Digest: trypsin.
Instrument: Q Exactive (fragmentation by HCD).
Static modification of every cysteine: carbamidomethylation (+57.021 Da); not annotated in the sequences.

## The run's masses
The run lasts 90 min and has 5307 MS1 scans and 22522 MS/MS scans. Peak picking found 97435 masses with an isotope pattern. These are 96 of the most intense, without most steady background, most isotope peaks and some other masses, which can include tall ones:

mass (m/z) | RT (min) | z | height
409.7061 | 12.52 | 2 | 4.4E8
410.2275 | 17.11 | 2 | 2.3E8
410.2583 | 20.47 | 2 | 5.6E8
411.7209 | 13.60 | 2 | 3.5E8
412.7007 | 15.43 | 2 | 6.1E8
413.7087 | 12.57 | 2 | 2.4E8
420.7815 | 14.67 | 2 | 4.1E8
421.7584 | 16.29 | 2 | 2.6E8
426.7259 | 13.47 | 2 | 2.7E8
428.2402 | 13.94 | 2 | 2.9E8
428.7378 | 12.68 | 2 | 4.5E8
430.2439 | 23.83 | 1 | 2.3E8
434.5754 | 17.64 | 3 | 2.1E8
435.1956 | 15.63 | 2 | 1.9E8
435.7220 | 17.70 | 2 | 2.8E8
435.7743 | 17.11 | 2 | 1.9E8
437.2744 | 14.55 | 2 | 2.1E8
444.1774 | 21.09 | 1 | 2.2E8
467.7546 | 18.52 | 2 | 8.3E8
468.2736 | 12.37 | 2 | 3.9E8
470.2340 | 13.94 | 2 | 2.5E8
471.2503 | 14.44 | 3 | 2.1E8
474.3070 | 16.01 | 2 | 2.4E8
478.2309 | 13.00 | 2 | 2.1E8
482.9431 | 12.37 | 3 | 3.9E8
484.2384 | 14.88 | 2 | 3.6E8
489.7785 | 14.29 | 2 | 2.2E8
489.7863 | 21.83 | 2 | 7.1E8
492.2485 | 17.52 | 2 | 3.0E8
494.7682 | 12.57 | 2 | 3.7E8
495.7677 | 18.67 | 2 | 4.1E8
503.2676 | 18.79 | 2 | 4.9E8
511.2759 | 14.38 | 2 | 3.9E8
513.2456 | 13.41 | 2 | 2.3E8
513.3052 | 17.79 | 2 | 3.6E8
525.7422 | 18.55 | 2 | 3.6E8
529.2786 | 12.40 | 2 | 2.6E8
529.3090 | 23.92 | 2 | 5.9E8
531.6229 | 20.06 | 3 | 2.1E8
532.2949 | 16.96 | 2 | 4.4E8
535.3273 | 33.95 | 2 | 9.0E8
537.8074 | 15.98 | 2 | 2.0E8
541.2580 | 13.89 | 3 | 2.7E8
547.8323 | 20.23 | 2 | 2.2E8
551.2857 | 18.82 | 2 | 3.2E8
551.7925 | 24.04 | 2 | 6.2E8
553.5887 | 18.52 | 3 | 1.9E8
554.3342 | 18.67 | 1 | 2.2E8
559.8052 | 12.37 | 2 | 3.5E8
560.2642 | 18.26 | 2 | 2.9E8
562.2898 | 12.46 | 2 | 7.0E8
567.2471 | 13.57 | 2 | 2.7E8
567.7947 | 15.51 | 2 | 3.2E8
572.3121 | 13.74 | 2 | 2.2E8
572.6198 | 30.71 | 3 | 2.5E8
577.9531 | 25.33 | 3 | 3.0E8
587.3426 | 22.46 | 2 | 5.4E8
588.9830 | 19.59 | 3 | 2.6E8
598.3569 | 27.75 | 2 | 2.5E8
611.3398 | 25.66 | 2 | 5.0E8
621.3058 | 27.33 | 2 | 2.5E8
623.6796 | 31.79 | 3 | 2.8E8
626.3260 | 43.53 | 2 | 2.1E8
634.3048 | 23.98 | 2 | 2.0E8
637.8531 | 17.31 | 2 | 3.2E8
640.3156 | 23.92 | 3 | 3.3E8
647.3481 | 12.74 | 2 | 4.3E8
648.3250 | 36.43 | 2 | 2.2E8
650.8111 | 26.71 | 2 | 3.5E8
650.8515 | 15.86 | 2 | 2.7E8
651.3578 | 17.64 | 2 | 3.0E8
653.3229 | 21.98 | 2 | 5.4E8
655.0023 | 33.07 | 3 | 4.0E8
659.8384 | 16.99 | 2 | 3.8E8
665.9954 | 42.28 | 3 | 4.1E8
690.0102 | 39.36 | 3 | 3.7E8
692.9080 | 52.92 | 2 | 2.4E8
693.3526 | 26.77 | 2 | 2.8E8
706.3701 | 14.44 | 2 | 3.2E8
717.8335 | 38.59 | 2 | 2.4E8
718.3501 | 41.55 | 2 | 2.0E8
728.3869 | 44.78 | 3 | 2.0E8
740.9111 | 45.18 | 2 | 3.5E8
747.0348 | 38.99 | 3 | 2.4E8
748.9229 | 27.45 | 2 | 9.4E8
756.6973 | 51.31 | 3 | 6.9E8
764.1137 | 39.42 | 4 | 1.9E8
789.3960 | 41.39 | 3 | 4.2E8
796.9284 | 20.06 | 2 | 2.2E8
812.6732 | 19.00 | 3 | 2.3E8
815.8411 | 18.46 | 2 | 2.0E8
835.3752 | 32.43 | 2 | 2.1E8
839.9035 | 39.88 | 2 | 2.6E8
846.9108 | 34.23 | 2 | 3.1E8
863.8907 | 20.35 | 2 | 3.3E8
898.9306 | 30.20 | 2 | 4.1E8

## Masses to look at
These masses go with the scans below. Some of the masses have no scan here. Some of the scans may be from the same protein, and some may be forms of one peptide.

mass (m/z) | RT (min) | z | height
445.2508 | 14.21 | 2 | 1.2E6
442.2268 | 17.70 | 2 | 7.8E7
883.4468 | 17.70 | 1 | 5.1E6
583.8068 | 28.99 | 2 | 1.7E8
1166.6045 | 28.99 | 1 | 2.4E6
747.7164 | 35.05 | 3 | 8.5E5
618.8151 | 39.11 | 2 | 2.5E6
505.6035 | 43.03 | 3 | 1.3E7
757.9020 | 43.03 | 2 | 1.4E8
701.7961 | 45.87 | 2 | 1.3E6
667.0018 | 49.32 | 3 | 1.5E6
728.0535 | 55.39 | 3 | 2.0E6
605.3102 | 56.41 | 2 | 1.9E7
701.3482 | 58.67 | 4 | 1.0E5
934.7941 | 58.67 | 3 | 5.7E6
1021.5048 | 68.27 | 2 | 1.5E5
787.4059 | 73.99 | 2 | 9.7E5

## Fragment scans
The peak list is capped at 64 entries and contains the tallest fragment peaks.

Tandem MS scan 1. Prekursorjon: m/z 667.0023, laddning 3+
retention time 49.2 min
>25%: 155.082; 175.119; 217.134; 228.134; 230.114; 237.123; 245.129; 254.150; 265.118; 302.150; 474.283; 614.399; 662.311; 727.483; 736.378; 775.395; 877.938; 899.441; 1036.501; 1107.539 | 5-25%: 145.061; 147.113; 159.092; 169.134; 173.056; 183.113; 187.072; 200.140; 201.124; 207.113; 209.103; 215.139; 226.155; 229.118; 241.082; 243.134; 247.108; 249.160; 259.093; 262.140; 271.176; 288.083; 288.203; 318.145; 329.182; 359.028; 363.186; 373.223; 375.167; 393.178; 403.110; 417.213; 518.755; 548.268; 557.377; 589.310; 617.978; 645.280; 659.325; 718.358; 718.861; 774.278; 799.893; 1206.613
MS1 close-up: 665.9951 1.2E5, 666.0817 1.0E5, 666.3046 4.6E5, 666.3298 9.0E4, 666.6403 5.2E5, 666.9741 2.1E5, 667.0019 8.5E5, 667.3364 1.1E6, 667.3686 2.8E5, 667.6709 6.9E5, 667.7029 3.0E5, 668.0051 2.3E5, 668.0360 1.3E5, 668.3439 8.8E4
Matches: {"FPGVYTQVAHYFDWIR": "99%"}
Assignments: 159.092 is W immonium, 175.119 is y1, 217.134 is a2, 245.129 is b2, 254.150 is int PGV, 271.176 is y2-NH3, 288.203 is y2, 302.150 is b3, 329.182 is int TQV, 375.167 is int YTQ-H2O, 393.178 is int YTQ, 417.213 is int PGVY, 474.283 is y3, 518.755 is y7^2, 589.310 is y4, 617.978 is y15^3, 659.325 is y10-NH3^2, 718.358 is y11^2, 718.861 is y11^2 13C, 736.378 is y5, 799.893 is y12^2, 877.938 is y14^2, 899.441 is y6, 1036.501 is y7, 1107.539 is y8, 1206.613 is y9
Likely interfering peptide: DGDDIEELATYINGQTDK [z=3] - 147.113 is y1, 173.056 is b2, 262.140 is y2, 288.083 is b3, 363.186 is y3, 403.110 is b4, 548.268 is y5, 662.311 is y6, 774.278 is b7, 775.395 is y7

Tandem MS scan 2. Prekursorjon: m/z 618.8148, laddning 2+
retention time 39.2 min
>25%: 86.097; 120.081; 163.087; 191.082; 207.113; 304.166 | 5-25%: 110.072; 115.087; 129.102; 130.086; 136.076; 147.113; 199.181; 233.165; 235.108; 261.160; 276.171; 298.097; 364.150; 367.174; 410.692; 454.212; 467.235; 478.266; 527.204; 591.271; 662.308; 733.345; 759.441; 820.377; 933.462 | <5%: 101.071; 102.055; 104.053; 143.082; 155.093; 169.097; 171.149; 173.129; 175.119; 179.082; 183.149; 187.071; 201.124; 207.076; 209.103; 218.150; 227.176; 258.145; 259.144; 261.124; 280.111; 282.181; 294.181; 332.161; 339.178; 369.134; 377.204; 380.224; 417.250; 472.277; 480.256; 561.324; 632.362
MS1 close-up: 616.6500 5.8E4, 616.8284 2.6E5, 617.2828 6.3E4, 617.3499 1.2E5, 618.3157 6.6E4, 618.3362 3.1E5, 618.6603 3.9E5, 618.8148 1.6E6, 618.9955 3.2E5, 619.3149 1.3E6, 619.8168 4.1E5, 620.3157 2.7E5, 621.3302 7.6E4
Matches: {"[Carbamyl]-FILSAAHCFK": "90%"}
Assignments: 86.097 is L/I immonium, 110.072 is H immonium, 115.087 is int AA-CO, 120.081 is F immonium, 129.102 is y1-H2O, 130.086 is y1-NH3, 143.082 is int AA, 147.113 is y1, 163.087 is a1, 173.129 is int LS-CO, 191.082 is b1, 199.181 is int IL-CO, 201.124 is int LS, 209.103 is int AH, 227.176 is int IL, 276.171 is a2, 294.181 is y2, 298.097 is int HC, 304.166 is b2, 367.174 is y6^2, 369.134 is int AHC, 410.692 is y7^2, 417.250 is b3, 454.212 is y3, 467.235 is y8^2, 591.271 is y4, 662.308 is y5, 733.345 is y6, 820.377 is y7, 933.462 is y8

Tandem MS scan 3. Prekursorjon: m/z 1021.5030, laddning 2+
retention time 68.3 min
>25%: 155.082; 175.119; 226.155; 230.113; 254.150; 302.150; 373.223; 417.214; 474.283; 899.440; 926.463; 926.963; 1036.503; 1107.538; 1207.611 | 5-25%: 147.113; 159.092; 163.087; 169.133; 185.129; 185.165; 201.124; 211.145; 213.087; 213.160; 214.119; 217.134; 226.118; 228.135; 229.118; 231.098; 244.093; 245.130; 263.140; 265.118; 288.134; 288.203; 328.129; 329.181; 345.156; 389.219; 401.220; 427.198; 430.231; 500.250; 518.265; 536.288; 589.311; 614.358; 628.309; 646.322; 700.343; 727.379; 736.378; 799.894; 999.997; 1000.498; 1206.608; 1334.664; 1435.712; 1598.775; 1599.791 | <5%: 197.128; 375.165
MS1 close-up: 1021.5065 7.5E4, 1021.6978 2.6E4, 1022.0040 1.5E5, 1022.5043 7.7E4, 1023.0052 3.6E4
Compared with scan 1, this peptide measures about 43.01 Da heavier. Recurring here: that scan's y3, y4, y5, y6, y7, y8, y9 and y12^2. Shifted by that mass: scan 1's b2 to 288.134, b3 to 345.156.
Matches: {"[Carbamyl]-FPGVYTQVAHYFDWIR": "85%"}
Assignments: 159.092 is W immonium, 163.087 is a1, 175.119 is y1, 254.150 is int PGV, 288.134 is b2, 288.203 is y2, 329.181 is int TQV, 345.156 is b3, 417.214 is int PGVY, 474.283 is y3, 518.265 is int PGVYT, 589.311 is y4, 646.322 is int PGVYTQ, 736.378 is y5, 799.894 is y12^2, 899.440 is y6, 926.463 is y15^2, 926.963 is y15^2 13C, 1036.503 is y7, 1107.538 is y8, 1206.608 is y9, 1207.611 is y9 13C, 1334.664 is y10, 1435.712 is y11, 1598.775 is y12, 1599.791 is y12 13C

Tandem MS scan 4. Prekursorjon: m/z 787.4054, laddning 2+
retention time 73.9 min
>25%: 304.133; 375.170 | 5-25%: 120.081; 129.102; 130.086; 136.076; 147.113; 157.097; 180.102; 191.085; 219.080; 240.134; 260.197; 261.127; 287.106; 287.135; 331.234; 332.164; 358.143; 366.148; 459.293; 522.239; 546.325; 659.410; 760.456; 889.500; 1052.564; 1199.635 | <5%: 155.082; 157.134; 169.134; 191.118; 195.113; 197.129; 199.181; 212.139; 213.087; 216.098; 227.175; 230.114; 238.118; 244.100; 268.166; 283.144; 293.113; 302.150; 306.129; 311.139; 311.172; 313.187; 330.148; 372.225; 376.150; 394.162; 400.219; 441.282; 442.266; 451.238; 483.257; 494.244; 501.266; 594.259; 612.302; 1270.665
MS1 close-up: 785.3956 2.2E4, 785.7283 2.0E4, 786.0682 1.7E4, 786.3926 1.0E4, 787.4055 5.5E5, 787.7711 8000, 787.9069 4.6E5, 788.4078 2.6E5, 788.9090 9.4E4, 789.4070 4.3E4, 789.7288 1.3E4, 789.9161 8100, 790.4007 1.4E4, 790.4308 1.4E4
Matches: {"[Carbamyl]-LM[Oxidation]AFYETISQAIK": "85%"}
Assignments: 120.081 is F immonium, 129.102 is a1, 130.086 is y1-NH3, 136.076 is Y immonium, 147.113 is y1, 157.097 is b1, 191.085 is int M[Oxidation]A-CO, 216.098 is int SQ, 219.080 is int M[Oxidation]A, 240.134 is b2-CH4SO, 260.197 is y2, 283.144 is int FY-CO, 287.135 is int SQA, 293.113 is int YE, 304.133 is b2, 311.139 is int FY, 311.172 is b3-CH4SO, 313.187 is int QAI, 331.234 is y3, 366.148 is int M[Oxidation]AF, 375.170 is b3, 376.150 is int YET-H2O, 394.162 is int YET, 400.219 is int ISQA, 441.282 is y4-H2O, 442.266 is y4-NH3, 459.293 is y4, 494.244 is a4, 522.239 is b4, 546.325 is y5, 659.410 is y6, 760.456 is y7, 889.500 is y8, 1052.564 is y9, 1199.635 is y10, 1270.665 is y11

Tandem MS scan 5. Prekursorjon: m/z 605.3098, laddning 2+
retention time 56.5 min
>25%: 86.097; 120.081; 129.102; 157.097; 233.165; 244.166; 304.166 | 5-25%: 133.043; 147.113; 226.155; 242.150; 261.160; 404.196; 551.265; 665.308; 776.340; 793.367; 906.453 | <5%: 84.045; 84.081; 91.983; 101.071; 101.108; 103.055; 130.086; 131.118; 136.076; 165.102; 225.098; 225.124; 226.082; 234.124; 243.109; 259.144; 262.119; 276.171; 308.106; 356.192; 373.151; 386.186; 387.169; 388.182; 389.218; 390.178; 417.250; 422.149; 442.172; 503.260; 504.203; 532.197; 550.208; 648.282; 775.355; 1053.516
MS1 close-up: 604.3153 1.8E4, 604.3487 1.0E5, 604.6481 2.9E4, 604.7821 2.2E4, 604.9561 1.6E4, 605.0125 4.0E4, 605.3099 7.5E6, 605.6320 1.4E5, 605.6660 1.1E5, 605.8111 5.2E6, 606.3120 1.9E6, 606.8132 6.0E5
Matches: {"[Carbamyl]-LFLQNFCPK": "90%"}
Assignments: 84.045 is Q-NH3 immonium, 84.081 is K-NH3 immonium, 86.097 is L/I immonium, 101.071 is Q immonium, 101.108 is K immonium, 120.081 is F immonium, 129.102 is a1, 130.086 is y1-NH3, 133.043 is C(cam) immonium, 147.113 is y1, 157.097 is b1, 226.155 is y2-H2O, 233.165 is int FL-CO, 234.124 is int NF-CO, 242.150 is int LQ, 243.109 is int QN, 244.166 is y2, 261.160 is int FL, 262.119 is int NF, 276.171 is a2, 304.166 is b2, 308.106 is int FC, 356.192 is int LQN, 386.186 is y3-H2O, 387.169 is y3-NH3, 389.218 is int FLQ, 390.178 is int QNF, 404.196 is y3, 417.250 is b3, 422.149 is int NFC, 503.260 is int FLQN, 550.208 is int QNFC, 551.265 is y4, 648.282 is y5-NH3, 665.308 is y5, 776.340 is y6-NH3, 793.367 is y6, 906.453 is y7, 1053.516 is y8

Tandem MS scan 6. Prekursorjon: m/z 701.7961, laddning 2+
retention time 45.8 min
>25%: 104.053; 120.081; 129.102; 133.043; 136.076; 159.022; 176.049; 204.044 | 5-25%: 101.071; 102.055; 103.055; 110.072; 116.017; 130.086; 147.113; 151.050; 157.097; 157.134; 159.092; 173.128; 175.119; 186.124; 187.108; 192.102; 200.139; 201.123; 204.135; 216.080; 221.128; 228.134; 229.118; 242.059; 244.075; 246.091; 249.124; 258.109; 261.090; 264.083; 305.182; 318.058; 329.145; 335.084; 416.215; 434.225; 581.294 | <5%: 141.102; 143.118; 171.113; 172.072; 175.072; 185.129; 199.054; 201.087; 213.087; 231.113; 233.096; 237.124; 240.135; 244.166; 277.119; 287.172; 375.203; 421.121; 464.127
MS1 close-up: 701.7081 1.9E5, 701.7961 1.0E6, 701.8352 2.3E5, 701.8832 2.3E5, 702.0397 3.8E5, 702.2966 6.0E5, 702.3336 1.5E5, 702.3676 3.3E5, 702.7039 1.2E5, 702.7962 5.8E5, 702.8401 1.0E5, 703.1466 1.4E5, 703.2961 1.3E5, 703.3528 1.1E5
Matches: {"[Carbamyl]-CMEMNLFETGK": "90%"}
Assignments: 102.055 is E immonium, 104.053 is M immonium, 120.081 is F immonium, 129.102 is y1-H2O, 130.086 is y1-NH3, 133.043 is C(cam) immonium, 147.113 is y1, 176.049 is a1, 186.124 is y2-H2O, 187.108 is y2-NH3, 200.139 is int NL-CO, 204.044 is b1, 204.135 is y2, 228.134 is int NL, 233.096 is int ME-CO, 246.091 is int MN, 249.124 is int FE-CO, 261.090 is int ME, 277.119 is int FE, 287.172 is y3-H2O, 305.182 is y3, 335.084 is b2, 375.203 is int NLF, 416.215 is y4-H2O, 434.225 is y4, 464.127 is b3, 581.294 is y5

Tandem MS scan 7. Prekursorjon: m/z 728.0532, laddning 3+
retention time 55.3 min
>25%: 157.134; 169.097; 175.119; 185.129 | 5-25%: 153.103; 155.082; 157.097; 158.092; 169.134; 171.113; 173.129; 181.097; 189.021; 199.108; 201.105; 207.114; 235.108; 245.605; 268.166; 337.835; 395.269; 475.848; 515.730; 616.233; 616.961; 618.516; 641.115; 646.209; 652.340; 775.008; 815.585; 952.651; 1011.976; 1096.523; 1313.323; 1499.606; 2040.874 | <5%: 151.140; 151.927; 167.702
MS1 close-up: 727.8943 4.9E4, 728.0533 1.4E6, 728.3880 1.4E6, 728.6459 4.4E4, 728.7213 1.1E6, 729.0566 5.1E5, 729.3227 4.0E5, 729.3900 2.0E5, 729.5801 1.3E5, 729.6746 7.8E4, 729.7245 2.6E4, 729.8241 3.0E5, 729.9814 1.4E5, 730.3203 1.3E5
Matches: {"APVEELDREGQRLLQCIR": "60%"}
Assignments: 158.092 is y1-NH3, 169.097 is b2, 175.119 is y1, 268.166 is b3, 1096.523 is b10

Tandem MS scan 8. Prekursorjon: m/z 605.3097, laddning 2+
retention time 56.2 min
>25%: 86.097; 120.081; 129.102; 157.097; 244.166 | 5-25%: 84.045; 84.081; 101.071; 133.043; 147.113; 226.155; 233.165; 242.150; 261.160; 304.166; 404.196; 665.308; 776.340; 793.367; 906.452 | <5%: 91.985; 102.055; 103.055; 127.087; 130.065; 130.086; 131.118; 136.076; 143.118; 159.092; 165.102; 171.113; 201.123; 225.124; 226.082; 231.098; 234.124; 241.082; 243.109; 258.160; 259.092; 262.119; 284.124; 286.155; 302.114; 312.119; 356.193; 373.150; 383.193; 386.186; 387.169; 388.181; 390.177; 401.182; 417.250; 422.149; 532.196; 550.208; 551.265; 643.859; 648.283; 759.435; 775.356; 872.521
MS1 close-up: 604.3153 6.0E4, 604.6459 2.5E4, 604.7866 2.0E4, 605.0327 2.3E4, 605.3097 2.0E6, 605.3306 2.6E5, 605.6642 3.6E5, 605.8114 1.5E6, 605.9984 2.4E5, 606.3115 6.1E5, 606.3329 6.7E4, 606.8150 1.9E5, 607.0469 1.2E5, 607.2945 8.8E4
The same precursor as scan 5 and at about the same time. The peaks in common include that scan's b3, y1, y2, y3, y4, y5, y6 and y7.
Matches: {"[Carbamyl]-LFLQNFCPK": "90%"}
Assignments: 84.045 is Q-NH3 immonium, 84.081 is K-NH3 immonium, 86.097 is L/I immonium, 101.071 is Q immonium, 120.081 is F immonium, 129.102 is a1, 130.086 is y1-NH3, 133.043 is C(cam) immonium, 147.113 is y1, 157.097 is b1, 226.155 is y2-H2O, 233.165 is int FL-CO, 234.124 is int NF-CO, 242.150 is int LQ, 243.109 is int QN, 244.166 is y2, 261.160 is int FL, 262.119 is int NF, 286.155 is b2-H2O, 304.166 is b2, 356.193 is int LQN, 386.186 is y3-H2O, 387.169 is y3-NH3, 390.177 is int QNF, 404.196 is y3, 417.250 is b3, 422.149 is int NFC, 550.208 is int QNFC, 551.265 is y4, 648.283 is y5-NH3, 665.308 is y5, 776.340 is y6-NH3, 793.367 is y6, 906.452 is y7

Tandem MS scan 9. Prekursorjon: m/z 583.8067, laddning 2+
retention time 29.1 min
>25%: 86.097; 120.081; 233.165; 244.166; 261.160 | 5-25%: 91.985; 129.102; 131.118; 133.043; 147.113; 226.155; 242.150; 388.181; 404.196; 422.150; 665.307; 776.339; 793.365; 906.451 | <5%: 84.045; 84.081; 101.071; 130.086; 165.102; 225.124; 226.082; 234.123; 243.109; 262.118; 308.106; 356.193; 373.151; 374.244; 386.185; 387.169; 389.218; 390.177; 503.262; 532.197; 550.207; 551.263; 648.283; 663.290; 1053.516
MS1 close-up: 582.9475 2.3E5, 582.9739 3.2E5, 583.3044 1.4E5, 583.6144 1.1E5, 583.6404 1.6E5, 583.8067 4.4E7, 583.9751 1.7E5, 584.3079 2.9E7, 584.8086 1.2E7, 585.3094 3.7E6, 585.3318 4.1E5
Compared with scan 8, the neutral mass is about 43.01 Da lighter. Shared peaks include that scan's y1, y2, y3, y4, y5, y6 and y7. Moved by the same mass: that scan's b2 to 261.160, b3 to 374.244.
Matches: {"LFLQNFCPK": "99%"}
Assignments: 84.045 is Q-NH3 immonium, 84.081 is K-NH3 immonium, 86.097 is L/I immonium, 101.071 is Q immonium, 120.081 is F immonium, 129.102 is y1-H2O, 130.086 is y1-NH3, 133.043 is C(cam) immonium, 147.113 is y1, 226.155 is y2-H2O, 233.165 is a2, 234.123 is int NF-CO, 242.150 is int LQ, 243.109 is int QN, 244.166 is y2, 261.160 is b2, 262.118 is int NF, 308.106 is int FC, 356.193 is int LQN, 374.244 is b3, 386.185 is y3-H2O, 387.169 is y3-NH3, 389.218 is int FLQ, 390.177 is int QNF, 404.196 is y3, 422.150 is int NFC, 503.262 is int FLQN, 550.207 is int QNFC, 551.263 is y4, 648.283 is y5-NH3, 665.307 is y5, 776.339 is y6-NH3, 793.365 is y6, 906.451 is y7, 1053.516 is y8

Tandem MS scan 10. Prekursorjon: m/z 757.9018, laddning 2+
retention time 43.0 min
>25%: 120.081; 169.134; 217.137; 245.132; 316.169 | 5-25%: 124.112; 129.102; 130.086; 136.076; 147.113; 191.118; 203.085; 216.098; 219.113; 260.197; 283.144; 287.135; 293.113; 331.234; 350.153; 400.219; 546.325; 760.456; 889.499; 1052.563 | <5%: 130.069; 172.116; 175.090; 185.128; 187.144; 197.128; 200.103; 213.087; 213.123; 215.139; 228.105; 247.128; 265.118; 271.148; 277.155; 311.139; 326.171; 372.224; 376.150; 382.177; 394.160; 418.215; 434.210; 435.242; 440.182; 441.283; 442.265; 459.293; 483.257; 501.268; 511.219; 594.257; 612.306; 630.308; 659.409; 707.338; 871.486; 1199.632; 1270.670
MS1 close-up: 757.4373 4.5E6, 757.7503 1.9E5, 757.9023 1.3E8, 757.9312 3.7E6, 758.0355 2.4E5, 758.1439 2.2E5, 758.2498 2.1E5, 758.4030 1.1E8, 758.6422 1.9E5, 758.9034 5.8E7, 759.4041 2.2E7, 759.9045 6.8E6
Relative to scan 4, this peptide measures about 59.01 Da lighter. Shared peaks include scan 4's y4, y5, y6, y7, y8, y9, y10 and y11. Moved by the same mass: that scan's b2 to 245.132, b3 to 316.169.
Matches: {"LMAFYETISQAIK": "99%"}
Assignments: 120.081 is F immonium, 129.102 is y1-H2O, 130.086 is y1-NH3, 136.076 is Y immonium, 147.113 is y1, 175.090 is int MA-CO, 185.128 is int AI, 187.144 is int TI-CO, 191.118 is int AF-CO, 197.128 is int TI-H2O, 200.103 is int QA, 203.085 is int MA, 215.139 is int TI, 216.098 is int SQ, 217.137 is a2, 219.113 is int AF, 245.132 is b2, 260.197 is y2, 265.118 is int YE-CO, 283.144 is int FY-CO, 287.135 is int SQA, 293.113 is int YE, 311.139 is int FY, 316.169 is b3, 331.234 is y3, 350.153 is int MAF, 376.150 is int YET-H2O, 382.177 is int AFY, 394.160 is int YET, 400.219 is int ISQA, 440.182 is int FYE, 441.283 is y4-H2O, 442.265 is y4-NH3, 459.293 is y4, 511.219 is int AFYE, 546.325 is y5, 659.409 is y6, 760.456 is y7, 871.486 is y8-H2O, 889.499 is y8, 1052.563 is y9, 1199.632 is y10, 1270.670 is y11

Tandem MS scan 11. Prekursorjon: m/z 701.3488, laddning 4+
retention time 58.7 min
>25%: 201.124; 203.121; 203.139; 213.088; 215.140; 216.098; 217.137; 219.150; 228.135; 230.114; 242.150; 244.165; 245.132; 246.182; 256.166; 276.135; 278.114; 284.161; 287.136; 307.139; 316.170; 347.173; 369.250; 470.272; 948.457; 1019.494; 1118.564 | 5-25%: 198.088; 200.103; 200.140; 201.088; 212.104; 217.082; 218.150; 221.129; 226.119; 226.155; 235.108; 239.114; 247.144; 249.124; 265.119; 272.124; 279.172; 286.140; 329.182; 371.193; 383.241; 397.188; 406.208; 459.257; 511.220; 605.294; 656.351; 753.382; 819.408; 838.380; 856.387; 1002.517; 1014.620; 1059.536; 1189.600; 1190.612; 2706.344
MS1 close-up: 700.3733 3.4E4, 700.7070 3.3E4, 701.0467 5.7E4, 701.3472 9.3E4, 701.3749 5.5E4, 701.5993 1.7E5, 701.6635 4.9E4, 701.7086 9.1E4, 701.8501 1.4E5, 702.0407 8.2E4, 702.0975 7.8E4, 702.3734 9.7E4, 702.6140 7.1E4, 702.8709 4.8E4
Matches: {"VGGGYGSTQSTIMVFQAVAEYWSHVK": "90%"}
Assignments: 246.182 is y2, 383.241 is y3, 470.272 is y4, 656.351 is y5, 819.408 is y6, 948.457 is y7, 1019.494 is y8, 1118.564 is y9, 1189.600 is y10

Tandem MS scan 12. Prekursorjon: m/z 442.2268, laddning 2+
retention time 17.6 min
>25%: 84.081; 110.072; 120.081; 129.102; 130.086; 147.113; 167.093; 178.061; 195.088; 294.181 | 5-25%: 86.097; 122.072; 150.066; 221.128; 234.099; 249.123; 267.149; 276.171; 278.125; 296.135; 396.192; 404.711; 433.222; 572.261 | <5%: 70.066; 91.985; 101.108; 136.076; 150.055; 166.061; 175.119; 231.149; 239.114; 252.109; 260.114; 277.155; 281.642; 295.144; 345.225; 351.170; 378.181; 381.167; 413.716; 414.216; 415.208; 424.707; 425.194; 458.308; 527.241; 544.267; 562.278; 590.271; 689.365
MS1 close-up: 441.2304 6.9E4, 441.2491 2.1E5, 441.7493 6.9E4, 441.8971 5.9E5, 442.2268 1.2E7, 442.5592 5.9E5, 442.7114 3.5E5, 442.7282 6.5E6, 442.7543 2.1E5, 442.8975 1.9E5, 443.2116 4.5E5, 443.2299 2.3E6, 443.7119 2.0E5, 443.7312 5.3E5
Matches: {"GHTFFFK": "99%"}
Assignments: 84.081 is K-NH3 immonium, 101.108 is K immonium, 110.072 is H immonium, 120.081 is F immonium, 129.102 is y1-H2O, 130.086 is y1-NH3, 147.113 is y1, 167.093 is a2, 195.088 is b2, 221.128 is int TF-CO, 239.114 is int HT, 249.123 is int TF, 267.149 is int FF-CO, 276.171 is y2-H2O, 277.155 is y2-NH3, 278.125 is b3-H2O, 294.181 is y2, 295.144 is int FF, 296.135 is b3, 378.181 is int TFF-H2O, 396.192 is int TFF, 404.711 is y6-H2O^2, 413.716 is y6^2, 425.194 is b4-H2O, 433.222 is parent-H2O^2, 562.278 is a5, 572.261 is b5-H2O, 590.271 is b5, 689.365 is y5

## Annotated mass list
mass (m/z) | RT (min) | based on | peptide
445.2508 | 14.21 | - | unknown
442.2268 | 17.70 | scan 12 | GHTFFFK
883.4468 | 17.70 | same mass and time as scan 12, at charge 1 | GHTFFFK
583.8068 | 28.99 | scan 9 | LFLQNFCPK
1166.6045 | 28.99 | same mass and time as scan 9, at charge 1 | LFLQNFCPK
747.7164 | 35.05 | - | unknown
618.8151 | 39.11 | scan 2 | [Carbamyl]-FILSAAHCFK
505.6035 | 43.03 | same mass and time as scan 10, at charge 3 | LMAFYETISQAIK
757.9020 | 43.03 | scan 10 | LMAFYETISQAIK
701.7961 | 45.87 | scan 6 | [Carbamyl]-CMEMNLFETGK
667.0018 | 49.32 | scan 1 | FPGVYTQVAHYFDWIR
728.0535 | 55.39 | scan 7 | APVEELDREGQRLLQCIR (uncertain)
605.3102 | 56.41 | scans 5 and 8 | [Carbamyl]-LFLQNFCPK
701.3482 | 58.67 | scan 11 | VGGGYGSTQSTIMVFQAVAEYWSHVK
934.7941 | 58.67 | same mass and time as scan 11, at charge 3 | VGGGYGSTQSTIMVFQAVAEYWSHVK
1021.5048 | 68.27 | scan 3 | [Carbamyl]-FPGVYTQVAHYFDWIR
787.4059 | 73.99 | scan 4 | [Carbamyl]-LM[Oxidation]AFYETISQAIK